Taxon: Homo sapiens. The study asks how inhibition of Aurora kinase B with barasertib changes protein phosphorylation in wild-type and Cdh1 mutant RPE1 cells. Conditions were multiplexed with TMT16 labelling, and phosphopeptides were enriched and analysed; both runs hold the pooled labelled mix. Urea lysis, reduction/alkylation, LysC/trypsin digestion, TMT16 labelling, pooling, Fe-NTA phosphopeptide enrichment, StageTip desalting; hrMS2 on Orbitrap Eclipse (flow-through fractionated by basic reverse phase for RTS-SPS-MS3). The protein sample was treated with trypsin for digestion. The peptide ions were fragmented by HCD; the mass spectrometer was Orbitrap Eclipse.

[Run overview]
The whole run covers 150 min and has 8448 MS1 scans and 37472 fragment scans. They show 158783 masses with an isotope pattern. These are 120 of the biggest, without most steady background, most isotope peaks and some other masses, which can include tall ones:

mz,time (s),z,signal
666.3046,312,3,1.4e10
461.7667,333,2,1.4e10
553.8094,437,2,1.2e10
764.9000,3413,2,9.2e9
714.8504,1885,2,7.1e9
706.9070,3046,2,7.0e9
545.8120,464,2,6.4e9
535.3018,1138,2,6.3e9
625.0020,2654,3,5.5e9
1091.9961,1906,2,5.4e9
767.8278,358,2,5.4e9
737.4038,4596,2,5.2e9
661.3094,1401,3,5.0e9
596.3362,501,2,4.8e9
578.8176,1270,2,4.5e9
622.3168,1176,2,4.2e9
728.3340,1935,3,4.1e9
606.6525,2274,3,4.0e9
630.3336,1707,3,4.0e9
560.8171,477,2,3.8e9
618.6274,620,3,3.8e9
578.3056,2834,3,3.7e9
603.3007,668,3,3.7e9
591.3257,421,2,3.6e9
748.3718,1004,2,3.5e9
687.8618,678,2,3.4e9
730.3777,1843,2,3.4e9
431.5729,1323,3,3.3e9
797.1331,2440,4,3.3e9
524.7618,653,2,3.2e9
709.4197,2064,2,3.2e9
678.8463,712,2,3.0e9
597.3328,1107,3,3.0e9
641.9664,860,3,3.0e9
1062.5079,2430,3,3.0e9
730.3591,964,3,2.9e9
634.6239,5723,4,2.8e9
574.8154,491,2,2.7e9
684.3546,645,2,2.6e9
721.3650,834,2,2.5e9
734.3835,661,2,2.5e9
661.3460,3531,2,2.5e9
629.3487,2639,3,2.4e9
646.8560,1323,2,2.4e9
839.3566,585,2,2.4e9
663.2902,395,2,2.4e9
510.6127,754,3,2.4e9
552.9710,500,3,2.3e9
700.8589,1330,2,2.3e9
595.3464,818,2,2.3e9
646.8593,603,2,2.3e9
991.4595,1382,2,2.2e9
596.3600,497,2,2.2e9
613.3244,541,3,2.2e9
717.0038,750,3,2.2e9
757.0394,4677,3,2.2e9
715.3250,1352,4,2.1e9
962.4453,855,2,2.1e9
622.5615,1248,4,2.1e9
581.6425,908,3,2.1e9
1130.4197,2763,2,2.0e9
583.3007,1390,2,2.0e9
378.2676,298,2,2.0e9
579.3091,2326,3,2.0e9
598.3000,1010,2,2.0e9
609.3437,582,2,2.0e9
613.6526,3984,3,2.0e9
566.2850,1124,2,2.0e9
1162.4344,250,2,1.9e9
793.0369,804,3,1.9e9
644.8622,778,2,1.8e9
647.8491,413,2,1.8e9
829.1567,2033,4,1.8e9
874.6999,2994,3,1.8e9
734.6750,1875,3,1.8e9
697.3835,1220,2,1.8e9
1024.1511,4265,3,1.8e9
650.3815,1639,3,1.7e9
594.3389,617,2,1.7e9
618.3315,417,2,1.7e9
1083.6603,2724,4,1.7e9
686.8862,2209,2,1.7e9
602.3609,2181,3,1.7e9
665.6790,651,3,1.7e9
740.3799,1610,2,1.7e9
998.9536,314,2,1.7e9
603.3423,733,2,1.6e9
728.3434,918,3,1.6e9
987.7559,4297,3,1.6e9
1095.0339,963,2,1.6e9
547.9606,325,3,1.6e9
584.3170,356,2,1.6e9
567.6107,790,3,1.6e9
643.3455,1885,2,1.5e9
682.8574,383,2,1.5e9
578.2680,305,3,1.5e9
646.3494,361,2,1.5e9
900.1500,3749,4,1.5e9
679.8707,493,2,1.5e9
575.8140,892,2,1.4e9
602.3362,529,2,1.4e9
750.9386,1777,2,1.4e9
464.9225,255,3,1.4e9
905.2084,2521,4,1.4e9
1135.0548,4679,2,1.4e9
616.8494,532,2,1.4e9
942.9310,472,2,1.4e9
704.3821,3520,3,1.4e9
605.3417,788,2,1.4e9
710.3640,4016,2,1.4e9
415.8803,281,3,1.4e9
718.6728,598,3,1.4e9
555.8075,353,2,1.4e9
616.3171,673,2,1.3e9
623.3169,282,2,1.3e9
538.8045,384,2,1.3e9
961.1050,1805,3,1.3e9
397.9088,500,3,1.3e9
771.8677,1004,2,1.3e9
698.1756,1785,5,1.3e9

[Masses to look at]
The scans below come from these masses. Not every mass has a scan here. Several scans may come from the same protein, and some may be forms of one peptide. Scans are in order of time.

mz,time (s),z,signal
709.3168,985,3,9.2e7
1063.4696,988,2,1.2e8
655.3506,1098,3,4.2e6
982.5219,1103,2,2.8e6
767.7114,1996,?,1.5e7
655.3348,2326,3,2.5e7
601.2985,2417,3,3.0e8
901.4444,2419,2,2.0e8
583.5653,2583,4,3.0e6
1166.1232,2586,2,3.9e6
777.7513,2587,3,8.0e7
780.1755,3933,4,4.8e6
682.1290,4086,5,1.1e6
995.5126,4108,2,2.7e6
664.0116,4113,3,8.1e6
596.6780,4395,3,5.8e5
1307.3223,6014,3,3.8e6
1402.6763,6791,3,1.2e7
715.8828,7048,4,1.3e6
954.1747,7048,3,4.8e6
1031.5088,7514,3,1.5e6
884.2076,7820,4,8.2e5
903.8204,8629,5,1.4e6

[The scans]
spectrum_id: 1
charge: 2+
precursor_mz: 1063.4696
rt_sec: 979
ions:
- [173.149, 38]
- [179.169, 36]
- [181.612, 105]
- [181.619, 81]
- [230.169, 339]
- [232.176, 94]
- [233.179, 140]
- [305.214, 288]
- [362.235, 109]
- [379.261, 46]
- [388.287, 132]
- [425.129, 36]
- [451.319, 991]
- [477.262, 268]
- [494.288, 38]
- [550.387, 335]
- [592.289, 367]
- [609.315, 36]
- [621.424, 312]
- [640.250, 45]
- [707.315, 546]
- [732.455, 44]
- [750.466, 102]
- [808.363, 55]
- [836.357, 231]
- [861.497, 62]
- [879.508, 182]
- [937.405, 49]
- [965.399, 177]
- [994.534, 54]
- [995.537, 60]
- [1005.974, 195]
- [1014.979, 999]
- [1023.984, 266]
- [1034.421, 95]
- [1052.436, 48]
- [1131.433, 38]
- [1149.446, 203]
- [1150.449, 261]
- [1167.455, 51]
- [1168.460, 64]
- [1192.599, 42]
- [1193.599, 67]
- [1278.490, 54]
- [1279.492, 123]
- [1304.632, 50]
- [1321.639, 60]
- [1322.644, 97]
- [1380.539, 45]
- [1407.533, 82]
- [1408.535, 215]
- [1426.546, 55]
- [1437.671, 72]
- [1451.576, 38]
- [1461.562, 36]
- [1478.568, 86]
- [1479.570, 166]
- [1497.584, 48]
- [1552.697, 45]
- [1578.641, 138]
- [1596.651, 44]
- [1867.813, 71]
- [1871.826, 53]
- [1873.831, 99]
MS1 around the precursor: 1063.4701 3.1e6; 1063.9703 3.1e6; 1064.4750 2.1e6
Matched peaks: 451.32 y1; 550.39 y2; 621.42 y3; 750.47 y4; 879.51 y5; 994.53 y6; 362.24 b1; 477.26 b2; 592.29 b3; 707.32 b4; 836.36 b5; 965.40 b6; 732.46 y4-H2O; 861.50 y5-H2O; 1192.60 y8-H3PO4; 1321.64 y9-H3PO4; 1034.42 b7-H3PO4; 1149.45 b8-H3PO4; 1278.49 b9-H3PO4; 1407.53 b10-H3PO4; 1478.57 b11-H3PO4; 808.36 a5; 937.41 a6; 305.21 cleaved tag; 995.54 y6 iso1; 1150.45 b8-H3PO4 iso1
Rank 1: (+304.21)-GDDDEES(+79.97)DEEAVK(+304.21) - 99%

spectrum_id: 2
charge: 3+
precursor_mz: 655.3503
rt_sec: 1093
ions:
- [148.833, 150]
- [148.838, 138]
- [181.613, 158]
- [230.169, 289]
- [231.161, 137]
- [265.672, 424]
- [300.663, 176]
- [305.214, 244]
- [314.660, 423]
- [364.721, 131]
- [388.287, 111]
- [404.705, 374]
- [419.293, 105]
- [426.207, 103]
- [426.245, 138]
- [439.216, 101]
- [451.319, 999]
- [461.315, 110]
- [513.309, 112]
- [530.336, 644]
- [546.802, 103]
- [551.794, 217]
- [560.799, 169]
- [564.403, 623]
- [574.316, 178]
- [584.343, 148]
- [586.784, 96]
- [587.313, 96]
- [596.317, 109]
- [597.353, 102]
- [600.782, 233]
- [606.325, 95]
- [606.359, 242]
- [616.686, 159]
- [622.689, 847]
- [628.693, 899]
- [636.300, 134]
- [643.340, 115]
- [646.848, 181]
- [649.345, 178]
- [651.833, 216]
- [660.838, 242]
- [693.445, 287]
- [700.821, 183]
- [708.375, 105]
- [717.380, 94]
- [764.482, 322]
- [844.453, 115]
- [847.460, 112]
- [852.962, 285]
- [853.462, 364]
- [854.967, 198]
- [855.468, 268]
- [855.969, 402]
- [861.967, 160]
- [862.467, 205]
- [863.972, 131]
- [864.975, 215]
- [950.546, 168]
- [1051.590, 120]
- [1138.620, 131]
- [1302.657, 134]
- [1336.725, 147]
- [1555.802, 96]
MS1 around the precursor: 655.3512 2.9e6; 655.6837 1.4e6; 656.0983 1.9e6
Matched peaks: 451.32 y1; 564.40 y2; 693.45 y3; 764.48 y4; 950.55 y6; 1051.59 y7; 1138.62 y8; 1336.73 y10; 461.32 b1; 231.16 b1++; 314.66 b2++; 600.78 b8++; 636.30 b9++; 700.82 b10++; 530.34 b2-H3PO4; 265.67 b2-H3PO4++; 364.72 b4-H3PO4++; 404.71 b4-H2O++; 551.79 b8-H3PO4++; 587.31 b9-H3PO4++; 1302.66 b10-H3PO4; 651.83 b10-H3PO4++; 708.38 b11-H3PO4++; 622.69 p-H3PO4+++; 649.35 p-H2O+++; 305.21 cleaved tag
Rank 1: (+304.21)-RS(+79.97)PTSTGEAELK(+304.21) - 99%

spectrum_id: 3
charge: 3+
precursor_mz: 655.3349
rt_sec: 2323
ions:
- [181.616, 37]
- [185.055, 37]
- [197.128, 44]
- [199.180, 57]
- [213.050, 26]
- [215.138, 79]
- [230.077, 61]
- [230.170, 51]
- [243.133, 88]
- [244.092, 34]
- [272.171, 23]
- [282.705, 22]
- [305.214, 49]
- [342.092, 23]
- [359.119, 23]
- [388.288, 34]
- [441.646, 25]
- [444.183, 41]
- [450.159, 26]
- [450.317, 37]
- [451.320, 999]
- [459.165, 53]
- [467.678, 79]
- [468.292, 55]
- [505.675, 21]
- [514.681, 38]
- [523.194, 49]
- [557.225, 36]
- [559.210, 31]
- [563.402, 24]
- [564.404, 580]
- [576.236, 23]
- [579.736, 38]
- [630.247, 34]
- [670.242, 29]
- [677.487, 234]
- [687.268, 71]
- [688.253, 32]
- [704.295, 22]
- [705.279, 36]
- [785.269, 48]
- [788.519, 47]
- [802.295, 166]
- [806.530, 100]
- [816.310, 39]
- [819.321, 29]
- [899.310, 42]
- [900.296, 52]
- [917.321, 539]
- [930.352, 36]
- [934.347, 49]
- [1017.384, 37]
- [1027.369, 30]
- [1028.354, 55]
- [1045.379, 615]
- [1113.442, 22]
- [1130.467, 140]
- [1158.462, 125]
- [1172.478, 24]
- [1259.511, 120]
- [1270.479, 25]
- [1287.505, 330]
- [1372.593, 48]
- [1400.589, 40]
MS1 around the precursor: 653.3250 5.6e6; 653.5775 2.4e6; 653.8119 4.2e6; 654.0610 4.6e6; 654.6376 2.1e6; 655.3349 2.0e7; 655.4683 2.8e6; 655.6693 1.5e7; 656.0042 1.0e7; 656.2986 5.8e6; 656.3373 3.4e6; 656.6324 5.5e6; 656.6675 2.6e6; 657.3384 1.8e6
Matched peaks: 451.32 y1; 564.40 y2; 282.71 y2++; 677.49 y3; 806.53 y4; 1158.46 b6; 1287.51 b7; 1400.59 b8; 788.52 y4-H2O; 1130.47 a6; 1259.51 a7; 1372.59 a8; 215.14 internal EI-CO; 243.13 internal EI; 305.21 cleaved tag
Rank 1: (+304.21)-T(+79.97)LGC(+57.02)Y(+79.97)VEILK(+304.21) - 90%

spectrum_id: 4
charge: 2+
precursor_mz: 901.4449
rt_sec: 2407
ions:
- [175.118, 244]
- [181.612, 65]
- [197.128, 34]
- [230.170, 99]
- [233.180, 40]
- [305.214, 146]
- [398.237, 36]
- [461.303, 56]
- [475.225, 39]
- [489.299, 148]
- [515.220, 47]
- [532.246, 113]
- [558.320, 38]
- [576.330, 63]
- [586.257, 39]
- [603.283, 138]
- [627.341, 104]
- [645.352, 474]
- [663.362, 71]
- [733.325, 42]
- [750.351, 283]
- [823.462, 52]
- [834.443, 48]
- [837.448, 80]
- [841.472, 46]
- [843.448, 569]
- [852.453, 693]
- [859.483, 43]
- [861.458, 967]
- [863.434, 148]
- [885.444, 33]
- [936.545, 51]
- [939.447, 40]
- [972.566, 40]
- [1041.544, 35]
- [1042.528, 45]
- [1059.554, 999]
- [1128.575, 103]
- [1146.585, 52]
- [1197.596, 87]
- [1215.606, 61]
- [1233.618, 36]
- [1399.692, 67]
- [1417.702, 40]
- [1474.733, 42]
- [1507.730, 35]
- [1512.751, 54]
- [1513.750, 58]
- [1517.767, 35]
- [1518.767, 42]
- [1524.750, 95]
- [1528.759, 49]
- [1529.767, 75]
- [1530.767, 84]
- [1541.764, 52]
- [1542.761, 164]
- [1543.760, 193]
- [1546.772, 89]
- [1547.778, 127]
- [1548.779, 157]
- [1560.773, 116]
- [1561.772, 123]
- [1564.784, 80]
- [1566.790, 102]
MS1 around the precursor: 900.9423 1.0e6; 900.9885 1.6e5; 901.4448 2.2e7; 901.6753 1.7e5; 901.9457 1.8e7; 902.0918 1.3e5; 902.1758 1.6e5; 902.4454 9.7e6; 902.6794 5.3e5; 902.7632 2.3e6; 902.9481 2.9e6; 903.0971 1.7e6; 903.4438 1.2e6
Matched peaks: 175.12 y1; 475.23 y4; 532.25 y5; 603.28 y6; 750.35 y7; 863.43 y8; 1059.55 y10; 489.30 b2; 576.33 b3; 939.45 b6; 1512.75 b12; 515.22 y5-NH3; 586.26 y6-NH3; 733.33 y7-NH3; 1041.54 y10-H2O; 1042.53 y10-NH3; 1128.58 y11-H3PO4; 1215.61 y12-H3PO4; 558.32 b3-H2O; 645.35 b4-H3PO4; 841.47 b6-H3PO4; 461.30 a2; 852.45 p-H3PO4++; 197.13 internal PV; 305.21 cleaved tag; 1513.75 b12 iso1
Rank 1: (+304.21)-PSSS(+79.97)PVIFAGGQDR - 95%

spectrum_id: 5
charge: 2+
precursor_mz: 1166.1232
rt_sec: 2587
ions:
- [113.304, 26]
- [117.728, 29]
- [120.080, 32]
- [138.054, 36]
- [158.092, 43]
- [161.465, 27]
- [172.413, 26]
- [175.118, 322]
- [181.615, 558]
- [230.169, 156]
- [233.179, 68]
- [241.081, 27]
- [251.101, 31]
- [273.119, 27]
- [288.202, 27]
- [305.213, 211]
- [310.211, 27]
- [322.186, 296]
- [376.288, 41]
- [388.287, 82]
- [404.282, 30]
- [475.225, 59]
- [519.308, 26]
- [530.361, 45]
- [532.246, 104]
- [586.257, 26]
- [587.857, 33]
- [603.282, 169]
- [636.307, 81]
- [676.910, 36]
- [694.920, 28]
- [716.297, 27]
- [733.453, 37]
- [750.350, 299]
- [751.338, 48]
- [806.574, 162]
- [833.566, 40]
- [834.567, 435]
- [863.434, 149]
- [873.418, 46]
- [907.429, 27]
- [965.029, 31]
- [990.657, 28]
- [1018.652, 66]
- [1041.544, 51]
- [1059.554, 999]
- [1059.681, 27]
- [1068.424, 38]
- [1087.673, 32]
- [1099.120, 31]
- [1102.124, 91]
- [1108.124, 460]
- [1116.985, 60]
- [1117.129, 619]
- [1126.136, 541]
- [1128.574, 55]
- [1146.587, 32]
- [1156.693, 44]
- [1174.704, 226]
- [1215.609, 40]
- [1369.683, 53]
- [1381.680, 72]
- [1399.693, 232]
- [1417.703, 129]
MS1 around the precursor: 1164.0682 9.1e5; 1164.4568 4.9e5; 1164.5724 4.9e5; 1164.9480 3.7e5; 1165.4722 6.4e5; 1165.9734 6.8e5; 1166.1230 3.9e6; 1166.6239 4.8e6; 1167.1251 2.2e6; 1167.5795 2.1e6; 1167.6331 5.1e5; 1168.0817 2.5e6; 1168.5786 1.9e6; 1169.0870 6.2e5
Compared with scan 4, the neutral mass is about 529.36 Da heavier. The peaks in common include scan 4's y1, y4, y5, y6, y7, y8 and y10. Moved by the same mass: that scan's b2 to 1018.65 (b4 here).
Matched peaks: 175.12 y1; 475.23 y4; 532.25 y5; 603.28 y6; 750.35 y7; 863.43 y8; 1059.55 y10; 834.57 b2; 1018.65 b4; 158.09 y1-NH3; 273.12 y2-NH3; 586.26 y6-NH3; 1041.54 y10-H2O; 1128.57 y11-H3PO4; 1215.61 y12-H3PO4; 1399.69 y14-H3PO4; 1087.67 b5-H2O; 1174.70 b6-H3PO4; 806.57 a2; 990.66 a4; 1117.13 p-H3PO4++; 310.21 internal PVI; 530.36 internal K(+304.21)P; 120.08 immonium F; 305.21 cleaved tag
Rank 1: (+304.21)-PK(+304.21)PSSS(+79.97)PVIFAGGQDR - 85% / (+304.21)-PK(+304.21)PSS(+79.97)SPVIFAGGQDR - 10%

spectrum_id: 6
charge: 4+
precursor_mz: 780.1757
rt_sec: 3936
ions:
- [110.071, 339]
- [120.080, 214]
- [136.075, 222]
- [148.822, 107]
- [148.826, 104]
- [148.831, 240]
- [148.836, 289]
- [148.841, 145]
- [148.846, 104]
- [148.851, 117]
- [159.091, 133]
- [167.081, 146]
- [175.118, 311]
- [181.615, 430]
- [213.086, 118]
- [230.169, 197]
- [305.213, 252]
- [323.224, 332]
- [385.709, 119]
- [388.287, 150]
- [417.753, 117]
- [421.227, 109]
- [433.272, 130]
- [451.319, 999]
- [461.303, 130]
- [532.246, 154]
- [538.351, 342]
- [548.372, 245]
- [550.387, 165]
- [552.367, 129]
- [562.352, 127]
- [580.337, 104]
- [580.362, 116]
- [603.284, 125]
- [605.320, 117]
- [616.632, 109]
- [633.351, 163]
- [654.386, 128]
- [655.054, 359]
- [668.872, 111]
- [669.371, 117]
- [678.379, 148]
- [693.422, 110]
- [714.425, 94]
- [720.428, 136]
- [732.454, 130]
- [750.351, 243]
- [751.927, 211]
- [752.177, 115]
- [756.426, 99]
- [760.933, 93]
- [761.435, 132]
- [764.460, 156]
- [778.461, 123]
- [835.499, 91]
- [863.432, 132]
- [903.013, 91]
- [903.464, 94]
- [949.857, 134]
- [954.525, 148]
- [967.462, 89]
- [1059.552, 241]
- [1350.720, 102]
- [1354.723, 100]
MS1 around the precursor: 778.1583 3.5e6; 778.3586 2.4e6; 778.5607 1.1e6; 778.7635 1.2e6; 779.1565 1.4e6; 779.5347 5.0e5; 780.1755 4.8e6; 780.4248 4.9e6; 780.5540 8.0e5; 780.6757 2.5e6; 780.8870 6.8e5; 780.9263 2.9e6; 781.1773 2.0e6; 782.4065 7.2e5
Matched peaks: 175.12 y1; 532.25 y5; 603.28 y6; 750.35 y7; 863.43 y8; 1059.55 y10; 461.30 b2; 562.35 b3; 120.08 immonium F; 136.08 immonium Y; 305.21 cleaved tag
Rank 1: (+304.21)-GVTIPYRPK(+304.21)PSSS(+79.97)PVIFAGGQDR - 40% / (+304.21)-GVTIPY(+79.97)RPK(+304.21)PSSSPVIFAGGQDR - 30% / (+304.21)-GVTIPYRPK(+304.21)PSS(+79.97)SPVIFAGGQDR - 10% / (+304.21)-GVTIPYRPK(+304.21)PS(+79.97)SSPVIFAGGQDR - 10%

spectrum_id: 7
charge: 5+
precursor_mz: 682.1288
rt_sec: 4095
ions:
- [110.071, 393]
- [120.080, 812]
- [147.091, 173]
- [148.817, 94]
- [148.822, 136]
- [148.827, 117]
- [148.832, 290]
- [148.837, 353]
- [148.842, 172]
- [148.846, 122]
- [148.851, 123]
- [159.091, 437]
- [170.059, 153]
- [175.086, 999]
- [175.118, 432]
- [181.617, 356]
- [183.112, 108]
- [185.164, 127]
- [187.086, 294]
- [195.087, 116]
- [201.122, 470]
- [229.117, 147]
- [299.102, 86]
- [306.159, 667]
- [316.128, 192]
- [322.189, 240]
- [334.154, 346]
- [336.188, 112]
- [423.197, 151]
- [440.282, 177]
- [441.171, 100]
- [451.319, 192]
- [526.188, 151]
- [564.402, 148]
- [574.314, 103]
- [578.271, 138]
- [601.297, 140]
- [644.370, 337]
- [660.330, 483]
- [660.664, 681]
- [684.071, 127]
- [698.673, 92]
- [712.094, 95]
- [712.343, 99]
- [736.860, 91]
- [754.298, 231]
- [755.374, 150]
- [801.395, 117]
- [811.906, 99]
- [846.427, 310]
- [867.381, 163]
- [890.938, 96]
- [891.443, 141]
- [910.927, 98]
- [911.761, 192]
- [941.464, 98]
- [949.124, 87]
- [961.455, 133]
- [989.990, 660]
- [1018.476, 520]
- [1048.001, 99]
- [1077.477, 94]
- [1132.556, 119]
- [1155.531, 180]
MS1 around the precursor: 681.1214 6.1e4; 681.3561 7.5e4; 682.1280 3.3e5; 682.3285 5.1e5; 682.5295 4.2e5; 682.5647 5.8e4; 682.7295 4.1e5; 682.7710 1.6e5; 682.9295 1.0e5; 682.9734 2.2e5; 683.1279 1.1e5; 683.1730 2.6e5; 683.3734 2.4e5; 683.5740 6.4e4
Matched peaks: 175.12 y1; 644.37 y5; 846.43 y7; 961.46 y8; 1018.48 y9; 1155.53 y10; 578.27 y10++; 423.20 internal HGID; 110.07 immonium H; 120.08 immonium F; 159.09 immonium W
Rank 1: (+304.21)-FWEVISDEHGIDPTGTYHGDSDLQLDR - 60%

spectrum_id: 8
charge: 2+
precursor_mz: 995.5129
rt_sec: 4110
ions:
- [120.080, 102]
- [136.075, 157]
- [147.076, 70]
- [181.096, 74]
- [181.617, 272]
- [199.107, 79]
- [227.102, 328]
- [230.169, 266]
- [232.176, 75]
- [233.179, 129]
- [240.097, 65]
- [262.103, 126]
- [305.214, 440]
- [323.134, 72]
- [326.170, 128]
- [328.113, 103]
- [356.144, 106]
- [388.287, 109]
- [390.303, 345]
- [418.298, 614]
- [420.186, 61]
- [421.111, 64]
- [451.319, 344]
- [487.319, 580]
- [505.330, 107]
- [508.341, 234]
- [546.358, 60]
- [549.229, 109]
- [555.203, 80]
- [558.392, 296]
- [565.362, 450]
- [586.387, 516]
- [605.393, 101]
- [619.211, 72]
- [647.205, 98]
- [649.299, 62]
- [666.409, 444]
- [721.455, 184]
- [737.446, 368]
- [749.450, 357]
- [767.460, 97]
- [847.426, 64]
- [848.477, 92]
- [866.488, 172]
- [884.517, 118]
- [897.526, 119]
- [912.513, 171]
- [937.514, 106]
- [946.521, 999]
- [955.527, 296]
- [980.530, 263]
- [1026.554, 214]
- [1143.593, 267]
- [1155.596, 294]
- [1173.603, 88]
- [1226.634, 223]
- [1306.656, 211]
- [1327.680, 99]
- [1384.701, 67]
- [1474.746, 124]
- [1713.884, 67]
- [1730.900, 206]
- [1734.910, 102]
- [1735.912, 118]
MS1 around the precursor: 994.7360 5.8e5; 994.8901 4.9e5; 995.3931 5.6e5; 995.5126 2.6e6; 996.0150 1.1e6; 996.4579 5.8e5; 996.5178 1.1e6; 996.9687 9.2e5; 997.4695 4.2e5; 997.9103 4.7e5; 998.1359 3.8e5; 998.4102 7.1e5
Matched peaks: 451.32 y1; 508.34 y2; 565.36 y3; 666.41 y4; 737.45 y5; 866.49 y6; 980.53 y7; 1143.59 y8; 1306.66 y9; 418.30 b1; 847.43 b4; 848.48 y6-H2O; 1474.75 y11-H3PO4; 487.32 b2-H3PO4; 586.39 b3-H3PO4; 749.45 b4-H3PO4; 912.51 b5-H3PO4; 1026.55 b6-H3PO4; 1155.60 b7-H3PO4; 1226.63 b8-H3PO4; 1327.68 b9-H3PO4; 1384.70 b10-H3PO4; 390.30 a1; 946.52 p-H3PO4++; 136.08 immonium Y; 305.21 cleaved tag
Rank 1: (+304.21)-IS(+79.97)VYYNEATGGK(+304.21) - 99%

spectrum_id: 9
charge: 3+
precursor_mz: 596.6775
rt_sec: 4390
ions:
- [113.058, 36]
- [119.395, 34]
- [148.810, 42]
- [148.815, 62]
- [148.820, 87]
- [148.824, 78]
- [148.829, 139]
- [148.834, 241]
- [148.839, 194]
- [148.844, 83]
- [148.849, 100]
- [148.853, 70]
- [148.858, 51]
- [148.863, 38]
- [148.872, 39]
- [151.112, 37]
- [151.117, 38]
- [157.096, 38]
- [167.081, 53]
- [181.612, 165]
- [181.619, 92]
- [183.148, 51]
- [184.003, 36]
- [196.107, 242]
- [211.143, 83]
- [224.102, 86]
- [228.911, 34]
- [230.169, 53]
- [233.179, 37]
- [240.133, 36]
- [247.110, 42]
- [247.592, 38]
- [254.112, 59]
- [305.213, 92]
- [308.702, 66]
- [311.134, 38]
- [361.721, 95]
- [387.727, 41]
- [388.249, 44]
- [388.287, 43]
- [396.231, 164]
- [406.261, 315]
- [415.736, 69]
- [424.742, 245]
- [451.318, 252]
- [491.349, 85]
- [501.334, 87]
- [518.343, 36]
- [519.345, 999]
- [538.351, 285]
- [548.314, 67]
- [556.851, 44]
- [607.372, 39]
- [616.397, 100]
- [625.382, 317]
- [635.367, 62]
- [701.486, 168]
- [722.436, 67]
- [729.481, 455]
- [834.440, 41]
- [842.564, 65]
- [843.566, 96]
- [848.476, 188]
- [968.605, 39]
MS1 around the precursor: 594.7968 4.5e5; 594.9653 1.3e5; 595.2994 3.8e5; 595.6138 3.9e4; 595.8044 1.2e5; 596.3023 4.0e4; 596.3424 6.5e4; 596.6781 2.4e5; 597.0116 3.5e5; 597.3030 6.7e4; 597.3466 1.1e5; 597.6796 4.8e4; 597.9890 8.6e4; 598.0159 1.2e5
Matched peaks: 451.32 y1; 538.35 y2; 625.38 y3; 722.44 y4; 361.72 y4++; 406.26 b1; 519.35 b2; 616.40 b3; 729.48 b4; 842.56 b5; 607.37 y3-H2O; 396.23 y5-H3PO4++; 848.48 y6-H3PO4; 424.74 y6-H3PO4++; 501.33 b2-H2O; 968.61 b7-H3PO4; 491.35 a2; 701.49 a4; 183.15 internal IP-CO; 211.14 internal IP; 305.21 cleaved tag
Rank 1: (+304.21)-TIPIIGS(+79.97)PSSK(+304.21) - 99%

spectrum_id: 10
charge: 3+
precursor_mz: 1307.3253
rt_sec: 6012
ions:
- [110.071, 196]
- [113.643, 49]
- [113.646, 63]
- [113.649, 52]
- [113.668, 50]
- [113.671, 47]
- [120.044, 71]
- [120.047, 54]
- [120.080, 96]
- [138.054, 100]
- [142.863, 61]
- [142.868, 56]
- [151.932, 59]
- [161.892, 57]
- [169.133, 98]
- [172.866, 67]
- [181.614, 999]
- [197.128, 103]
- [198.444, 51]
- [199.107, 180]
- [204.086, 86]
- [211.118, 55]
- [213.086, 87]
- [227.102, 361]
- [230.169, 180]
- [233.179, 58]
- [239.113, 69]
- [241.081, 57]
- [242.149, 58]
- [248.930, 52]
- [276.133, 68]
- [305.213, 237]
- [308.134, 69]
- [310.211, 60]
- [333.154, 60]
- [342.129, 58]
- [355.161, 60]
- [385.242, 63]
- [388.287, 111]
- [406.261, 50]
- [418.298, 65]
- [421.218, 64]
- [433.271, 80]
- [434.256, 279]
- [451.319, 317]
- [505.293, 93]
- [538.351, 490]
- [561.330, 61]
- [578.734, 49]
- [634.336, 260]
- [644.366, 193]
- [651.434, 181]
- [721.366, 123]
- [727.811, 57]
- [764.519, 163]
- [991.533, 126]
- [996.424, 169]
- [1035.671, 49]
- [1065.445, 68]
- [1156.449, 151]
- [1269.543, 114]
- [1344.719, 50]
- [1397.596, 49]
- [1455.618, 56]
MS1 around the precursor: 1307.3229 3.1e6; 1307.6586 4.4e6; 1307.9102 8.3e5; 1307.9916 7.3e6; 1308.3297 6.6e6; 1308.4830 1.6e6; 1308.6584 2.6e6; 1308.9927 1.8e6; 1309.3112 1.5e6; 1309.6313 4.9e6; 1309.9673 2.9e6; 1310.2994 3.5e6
Matched peaks: 451.32 y1; 538.35 y2; 651.43 y3; 764.52 y4; 1035.67 y7; 434.26 b1; 505.29 b2; 634.34 b3; 721.37 b4; 996.42 b6; 1156.45 b7; 1269.54 b8; 1397.60 b9; 406.26 a1; 333.15 internal QGF; 385.24 internal GTLL; 110.07 immonium H; 120.08 immonium F; 305.21 cleaved tag
Rank 1: (+304.21)-EAESC(+57.02)DC(+57.02)LQGFQLTHSLGGGTGSGMGTLLISK(+304.21) - 75% / (+304.21)-EAESC(+57.02)DC(+57.02)LQGFQLTHSLGGGTGSGMGTLLLSK(+304.21) - 15%

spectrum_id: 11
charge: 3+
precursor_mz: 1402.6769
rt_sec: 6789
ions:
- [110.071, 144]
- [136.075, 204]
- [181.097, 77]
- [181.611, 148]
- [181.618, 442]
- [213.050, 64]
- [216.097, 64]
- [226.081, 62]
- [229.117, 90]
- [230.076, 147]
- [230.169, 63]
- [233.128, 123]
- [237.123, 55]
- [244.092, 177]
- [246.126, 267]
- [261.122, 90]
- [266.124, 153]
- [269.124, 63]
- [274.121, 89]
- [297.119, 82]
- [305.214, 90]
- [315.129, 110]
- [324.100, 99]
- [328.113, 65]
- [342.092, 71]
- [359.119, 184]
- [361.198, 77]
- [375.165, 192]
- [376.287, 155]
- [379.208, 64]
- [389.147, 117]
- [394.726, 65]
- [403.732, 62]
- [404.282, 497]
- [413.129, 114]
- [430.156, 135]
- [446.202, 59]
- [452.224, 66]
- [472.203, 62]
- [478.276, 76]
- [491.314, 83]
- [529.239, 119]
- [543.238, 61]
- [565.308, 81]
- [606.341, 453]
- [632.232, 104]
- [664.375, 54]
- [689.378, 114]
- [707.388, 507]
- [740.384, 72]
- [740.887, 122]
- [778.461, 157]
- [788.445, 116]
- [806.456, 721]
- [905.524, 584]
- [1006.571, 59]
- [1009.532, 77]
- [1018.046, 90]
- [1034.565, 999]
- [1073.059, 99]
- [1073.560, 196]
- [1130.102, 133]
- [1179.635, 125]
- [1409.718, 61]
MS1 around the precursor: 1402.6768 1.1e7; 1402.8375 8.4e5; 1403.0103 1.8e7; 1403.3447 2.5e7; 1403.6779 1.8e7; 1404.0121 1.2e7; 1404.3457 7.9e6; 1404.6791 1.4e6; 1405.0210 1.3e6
Matched peaks: 404.28 b1; 491.31 b2; 606.34 b3; 707.39 b4; 806.46 b5; 905.52 b6; 1034.57 b7; 1073.06 b17++; 689.38 b4-H2O; 788.45 b5-H2O; 376.29 a1; 778.46 a5; 1006.57 a7; 216.10 internal NT; 226.08 internal EN-H2O; 229.12 internal VE; 230.08 internal DN; 233.13 internal PY-CO; 244.09 internal EN; 246.13 internal C(+57.02)I-CO; 261.12 internal PY; 266.12 internal HQ; 274.12 internal C(+57.02)I; 297.12 internal NEA-H2O; 315.13 internal NEA; 324.10 internal YC(+57.02); 359.12 internal DNE; 375.17 internal PYN; 379.21 internal HQL; 389.15 internal C(+57.02)ID; 430.16 internal DNEA; 446.20 internal PYNA; 452.22 internal SVHQ; 472.20 internal IDNE; 478.28 internal VHQL; 110.07 immonium H; 136.08 immonium Y; 305.21 cleaved tag; 1073.56 b17++ iso1
Rank 1: (+304.21)-VSDTVVEPYNATLSVHQLVENTDETYC(+57.02)IDNEALY - 60%

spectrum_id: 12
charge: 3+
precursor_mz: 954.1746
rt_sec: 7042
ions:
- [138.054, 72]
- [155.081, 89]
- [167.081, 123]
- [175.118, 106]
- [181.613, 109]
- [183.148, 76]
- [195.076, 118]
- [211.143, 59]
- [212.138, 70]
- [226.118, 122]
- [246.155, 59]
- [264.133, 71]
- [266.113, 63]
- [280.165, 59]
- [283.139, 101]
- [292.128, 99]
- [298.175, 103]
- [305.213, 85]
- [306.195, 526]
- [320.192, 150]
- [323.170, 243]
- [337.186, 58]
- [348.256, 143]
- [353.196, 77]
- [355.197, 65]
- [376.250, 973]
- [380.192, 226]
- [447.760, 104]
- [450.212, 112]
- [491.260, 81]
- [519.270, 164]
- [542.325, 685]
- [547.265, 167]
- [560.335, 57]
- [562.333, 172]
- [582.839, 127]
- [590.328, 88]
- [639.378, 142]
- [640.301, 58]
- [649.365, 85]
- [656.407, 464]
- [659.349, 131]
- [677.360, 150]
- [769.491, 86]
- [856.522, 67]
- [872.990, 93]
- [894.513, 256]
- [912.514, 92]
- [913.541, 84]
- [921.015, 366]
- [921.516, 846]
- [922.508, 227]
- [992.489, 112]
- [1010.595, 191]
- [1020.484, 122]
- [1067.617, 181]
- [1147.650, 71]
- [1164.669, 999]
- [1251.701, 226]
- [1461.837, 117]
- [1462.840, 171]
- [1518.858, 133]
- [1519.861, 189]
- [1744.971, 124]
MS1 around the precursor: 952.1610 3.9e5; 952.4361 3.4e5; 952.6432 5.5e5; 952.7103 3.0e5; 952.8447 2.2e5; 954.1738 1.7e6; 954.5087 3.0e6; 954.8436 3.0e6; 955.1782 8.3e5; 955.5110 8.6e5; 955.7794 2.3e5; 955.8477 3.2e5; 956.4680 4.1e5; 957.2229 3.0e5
Matched peaks: 175.12 y1; 246.16 y2; 656.41 y6; 769.49 y7; 856.52 y8; 913.54 y9; 1010.60 y10; 1067.62 y11; 1164.67 y12; 582.84 y12++; 1251.70 y13; 1461.84 y15; 1518.86 y16; 921.02 y19++; 376.25 b1; 640.30 b3; 1020.48 b6; 320.19 y6-NH3++; 1147.65 y12-NH3; 542.33 b3-H3PO4; 639.38 b4-H3PO4; 922.51 b6-H3PO4; 348.26 a1; 992.49 a6; 921.52 p-H3PO4+++; 155.08 internal GP; 183.15 internal PL-CO; 211.14 internal PL; 226.12 internal PQ; 280.17 internal PLS-H2O; 283.14 internal PQG; 298.18 internal PLS; 323.17 internal PPQ; 355.20 internal GPLS; 380.19 internal PPQG; 590.33 internal PPQGPL; 305.21 cleaved tag; 1462.84 y15 iso1; 1519.86 y16 iso1
Rank 1: (+304.21)-APS(+79.97)PPWPPQGPLSPGPGSLPLSIAR - 99%

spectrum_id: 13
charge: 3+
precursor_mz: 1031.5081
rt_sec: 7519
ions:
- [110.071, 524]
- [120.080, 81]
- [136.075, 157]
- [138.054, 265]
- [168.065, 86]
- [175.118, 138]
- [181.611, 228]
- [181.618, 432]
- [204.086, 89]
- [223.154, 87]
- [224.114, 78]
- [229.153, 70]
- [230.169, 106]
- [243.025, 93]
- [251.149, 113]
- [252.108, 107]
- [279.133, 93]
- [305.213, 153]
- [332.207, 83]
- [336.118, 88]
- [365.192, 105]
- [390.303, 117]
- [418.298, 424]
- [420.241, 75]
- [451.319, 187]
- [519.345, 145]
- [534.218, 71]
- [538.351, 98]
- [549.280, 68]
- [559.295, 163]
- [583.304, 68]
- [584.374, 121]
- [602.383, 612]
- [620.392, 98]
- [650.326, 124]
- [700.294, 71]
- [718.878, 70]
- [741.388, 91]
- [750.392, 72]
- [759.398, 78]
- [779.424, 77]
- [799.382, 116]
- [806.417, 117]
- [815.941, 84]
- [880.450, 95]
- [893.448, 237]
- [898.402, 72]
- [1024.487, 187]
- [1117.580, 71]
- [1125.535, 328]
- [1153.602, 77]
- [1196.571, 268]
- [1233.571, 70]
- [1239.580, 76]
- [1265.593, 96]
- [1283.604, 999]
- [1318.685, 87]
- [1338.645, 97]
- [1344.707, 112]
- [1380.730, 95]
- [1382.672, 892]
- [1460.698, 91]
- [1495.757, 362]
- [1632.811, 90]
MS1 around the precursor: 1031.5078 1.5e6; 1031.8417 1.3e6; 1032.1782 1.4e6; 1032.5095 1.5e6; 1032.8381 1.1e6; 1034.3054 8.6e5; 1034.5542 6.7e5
Matched peaks: 175.12 y1; 549.28 y4; 650.33 y5; 806.42 y7; 893.45 y8; 1024.49 y9; 1125.54 y10; 1196.57 y11; 1283.60 y12; 1382.67 y13; 1495.76 y14; 1632.81 y15; 418.30 b1; 519.35 b2; 1233.57 b8; 1460.70 b10; 799.38 b11++; 1265.59 y12-H2O; 602.38 b3-H3PO4; 880.45 b5-H2O; 750.39 b11-H3PO4++; 390.30 a1; 223.15 internal HL-CO; 224.11 internal NH-CO; 251.15 internal HL; 252.11 internal NH; 336.12 internal YGD; 365.19 internal LNH; 534.22 internal PTYGD; 110.07 immonium H; 136.08 immonium Y; 305.21 cleaved tag
Rank 1: (+304.21)-LTT(+79.97)PTYGDLNHLVSATMSGVTTC(+57.02)LR - 70% / (+304.21)-LTTPT(+79.97)YGDLNHLVSATMSGVTTC(+57.02)LR - 20%

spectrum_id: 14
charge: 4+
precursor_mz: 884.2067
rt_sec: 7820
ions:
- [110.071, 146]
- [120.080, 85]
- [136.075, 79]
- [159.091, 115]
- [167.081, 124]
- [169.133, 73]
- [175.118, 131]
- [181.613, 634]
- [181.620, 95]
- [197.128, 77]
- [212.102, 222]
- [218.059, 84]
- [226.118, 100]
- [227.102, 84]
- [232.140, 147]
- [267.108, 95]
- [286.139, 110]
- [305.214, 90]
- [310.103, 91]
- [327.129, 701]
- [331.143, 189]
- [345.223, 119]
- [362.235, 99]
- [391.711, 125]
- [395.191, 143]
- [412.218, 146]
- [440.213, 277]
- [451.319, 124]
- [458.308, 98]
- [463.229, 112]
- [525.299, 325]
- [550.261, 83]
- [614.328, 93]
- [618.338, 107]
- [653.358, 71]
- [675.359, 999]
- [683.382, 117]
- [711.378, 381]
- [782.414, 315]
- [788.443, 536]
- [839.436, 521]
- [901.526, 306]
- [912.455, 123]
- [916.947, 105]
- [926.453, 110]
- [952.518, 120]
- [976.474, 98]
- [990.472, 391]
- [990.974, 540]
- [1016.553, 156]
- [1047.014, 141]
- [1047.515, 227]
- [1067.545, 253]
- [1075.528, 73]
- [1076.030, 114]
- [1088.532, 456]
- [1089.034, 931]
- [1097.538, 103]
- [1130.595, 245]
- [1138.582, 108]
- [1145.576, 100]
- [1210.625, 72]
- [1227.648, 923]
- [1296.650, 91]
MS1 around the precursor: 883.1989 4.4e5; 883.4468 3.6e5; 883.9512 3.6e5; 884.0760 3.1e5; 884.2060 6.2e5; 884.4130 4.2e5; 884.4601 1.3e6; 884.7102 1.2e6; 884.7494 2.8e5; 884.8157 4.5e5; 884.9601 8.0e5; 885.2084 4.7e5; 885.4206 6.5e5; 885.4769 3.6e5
Matched peaks: 175.12 y1; 232.14 y2; 345.22 y3; 458.31 y4; 618.34 y5; 675.36 y6; 788.44 y7; 901.53 y8; 1016.55 y9; 1130.60 y10; 1227.65 y11; 614.33 y11++; 362.24 b1; 525.30 b2; 711.38 b3; 782.41 b4; 839.44 b5; 952.52 b6; 1067.55 b7; 1138.58 b8; 1296.65 b10; 990.47 b16++; 1047.01 b17++; 1097.54 b18++; 1210.63 y11-NH3; 916.95 b15-H2O++; 1088.53 b18-H2O++; 1089.03 b18-NH3++; 1145.58 b19-NH3++; 683.38 a3; 212.10 internal PN; 218.06 internal GC(+57.02); 267.11 internal HE; 286.14 internal GLD; 327.13 internal PND; 331.14 internal IGC(+57.02); 440.21 internal IPND; 110.07 immonium H; 136.08 immonium Y; 159.09 immonium W; 305.21 cleaved tag; 990.97 b16++ iso1; 1047.52 b17++ iso1
Rank 1: (+304.21)-GYWAGLDASAQTTSHELTIPNDLIGC(+57.02)IIGR - 99%

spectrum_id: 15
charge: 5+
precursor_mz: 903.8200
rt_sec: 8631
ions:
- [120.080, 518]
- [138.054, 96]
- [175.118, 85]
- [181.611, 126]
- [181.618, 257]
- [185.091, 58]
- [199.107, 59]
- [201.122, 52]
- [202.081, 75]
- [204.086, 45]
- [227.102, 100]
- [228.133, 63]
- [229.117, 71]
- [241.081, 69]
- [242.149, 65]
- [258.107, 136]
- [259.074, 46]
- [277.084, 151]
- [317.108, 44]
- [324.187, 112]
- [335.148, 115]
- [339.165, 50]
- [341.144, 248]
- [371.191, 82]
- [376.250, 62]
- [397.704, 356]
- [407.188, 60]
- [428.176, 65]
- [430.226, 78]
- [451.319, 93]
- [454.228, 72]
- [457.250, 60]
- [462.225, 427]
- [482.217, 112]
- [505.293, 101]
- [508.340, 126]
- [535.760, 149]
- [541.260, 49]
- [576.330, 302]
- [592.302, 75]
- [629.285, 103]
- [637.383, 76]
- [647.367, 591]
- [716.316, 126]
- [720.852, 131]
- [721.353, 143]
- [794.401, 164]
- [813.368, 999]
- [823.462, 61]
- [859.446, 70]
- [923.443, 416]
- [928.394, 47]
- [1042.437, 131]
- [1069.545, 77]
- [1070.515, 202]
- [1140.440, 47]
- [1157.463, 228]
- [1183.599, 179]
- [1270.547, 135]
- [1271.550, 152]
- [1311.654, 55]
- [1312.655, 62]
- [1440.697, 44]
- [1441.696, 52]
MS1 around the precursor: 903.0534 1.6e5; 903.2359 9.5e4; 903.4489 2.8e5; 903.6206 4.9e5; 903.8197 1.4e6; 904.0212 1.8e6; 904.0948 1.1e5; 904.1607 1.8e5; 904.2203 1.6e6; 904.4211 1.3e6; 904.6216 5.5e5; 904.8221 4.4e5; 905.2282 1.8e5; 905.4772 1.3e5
Matched peaks: nothing assigned
Rank 1: unidentified

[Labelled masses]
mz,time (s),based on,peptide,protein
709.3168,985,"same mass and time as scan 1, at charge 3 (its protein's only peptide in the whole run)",(+304.21)-GDDDEES(+79.97)DEEAVK(+304.21),PRPF3 (rests on one peptide)
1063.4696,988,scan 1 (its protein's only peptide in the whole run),(+304.21)-GDDDEES(+79.97)DEEAVK(+304.21),PRPF3 (rests on one peptide)
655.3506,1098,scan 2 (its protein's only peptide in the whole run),(+304.21)-RS(+79.97)PTSTGEAELK(+304.21),MARK4 (rests on one peptide)
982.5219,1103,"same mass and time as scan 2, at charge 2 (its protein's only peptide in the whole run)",(+304.21)-RS(+79.97)PTSTGEAELK(+304.21),MARK4 (rests on one peptide)
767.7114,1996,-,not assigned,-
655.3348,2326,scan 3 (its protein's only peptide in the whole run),(+304.21)-T(+79.97)LGC(+57.02)Y(+79.97)VEILK(+304.21),CMIP (rests on one peptide)
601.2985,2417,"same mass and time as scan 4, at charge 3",(+304.21)-PSSS(+79.97)PVIFAGGQDR,PCBP2
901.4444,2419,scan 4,(+304.21)-PSSS(+79.97)PVIFAGGQDR,PCBP2
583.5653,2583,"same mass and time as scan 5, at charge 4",(+304.21)-PK(+304.21)PSSS(+79.97)PVIFAGGQDR (site uncertain),PCBP2
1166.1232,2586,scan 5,(+304.21)-PK(+304.21)PSSS(+79.97)PVIFAGGQDR (site uncertain),PCBP2
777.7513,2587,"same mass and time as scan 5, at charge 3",(+304.21)-PK(+304.21)PSSS(+79.97)PVIFAGGQDR (site uncertain),PCBP2
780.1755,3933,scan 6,(+304.21)-GVTIPYRPK(+304.21)PSSS(+79.97)PVIFAGGQDR (site uncertain),PCBP2
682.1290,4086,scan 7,(+304.21)-FWEVISDEHGIDPTGTYHGDSDLQLDR (uncertain),"TUBB, if the peptide is right"
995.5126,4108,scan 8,(+304.21)-IS(+79.97)VYYNEATGGK(+304.21),TUBB
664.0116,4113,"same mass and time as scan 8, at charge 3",(+304.21)-IS(+79.97)VYYNEATGGK(+304.21),TUBB
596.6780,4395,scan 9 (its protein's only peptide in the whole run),(+304.21)-TIPIIGS(+79.97)PSSK(+304.21),FAM13A (rests on one peptide)
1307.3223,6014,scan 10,(+304.21)-EAESC(+57.02)DC(+57.02)LQGFQLTHSLGGGTGSGMGTLLISK(+304.21) (I or L uncertain),TUBB (or a close relative)
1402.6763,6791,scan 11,(+304.21)-VSDTVVEPYNATLSVHQLVENTDETYC(+57.02)IDNEALY (uncertain),"TUBB (or a close relative), if the peptide is right"
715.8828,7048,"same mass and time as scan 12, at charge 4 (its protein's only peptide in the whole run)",(+304.21)-APS(+79.97)PPWPPQGPLSPGPGSLPLSIAR,MYRF (rests on one peptide)
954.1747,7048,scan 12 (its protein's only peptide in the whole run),(+304.21)-APS(+79.97)PPWPPQGPLSPGPGSLPLSIAR,MYRF (rests on one peptide)
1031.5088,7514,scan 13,(+304.21)-LTT(+79.97)PTYGDLNHLVSATMSGVTTC(+57.02)LR (site uncertain),TUBB (or a close relative)
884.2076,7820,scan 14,(+304.21)-GYWAGLDASAQTTSHELTIPNDLIGC(+57.02)IIGR,a variant or close relative of PCBP2
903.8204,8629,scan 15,not assigned,-

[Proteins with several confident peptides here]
- Scans 4, 5, 6 and 14: 4 peptides of Poly(rC)-binding protein 2 (PCBP2, Q15366) or of its close relatives.
- Scans 8, 10 and 13: 3 peptides of Tubulin beta chain (TUBB, P07437). These scans cover residues 47-58, 123-154 and 217-241 of its 444 residues. 2 of the peptides could also come from a close relative. Scans 7 and 11 may belong here too.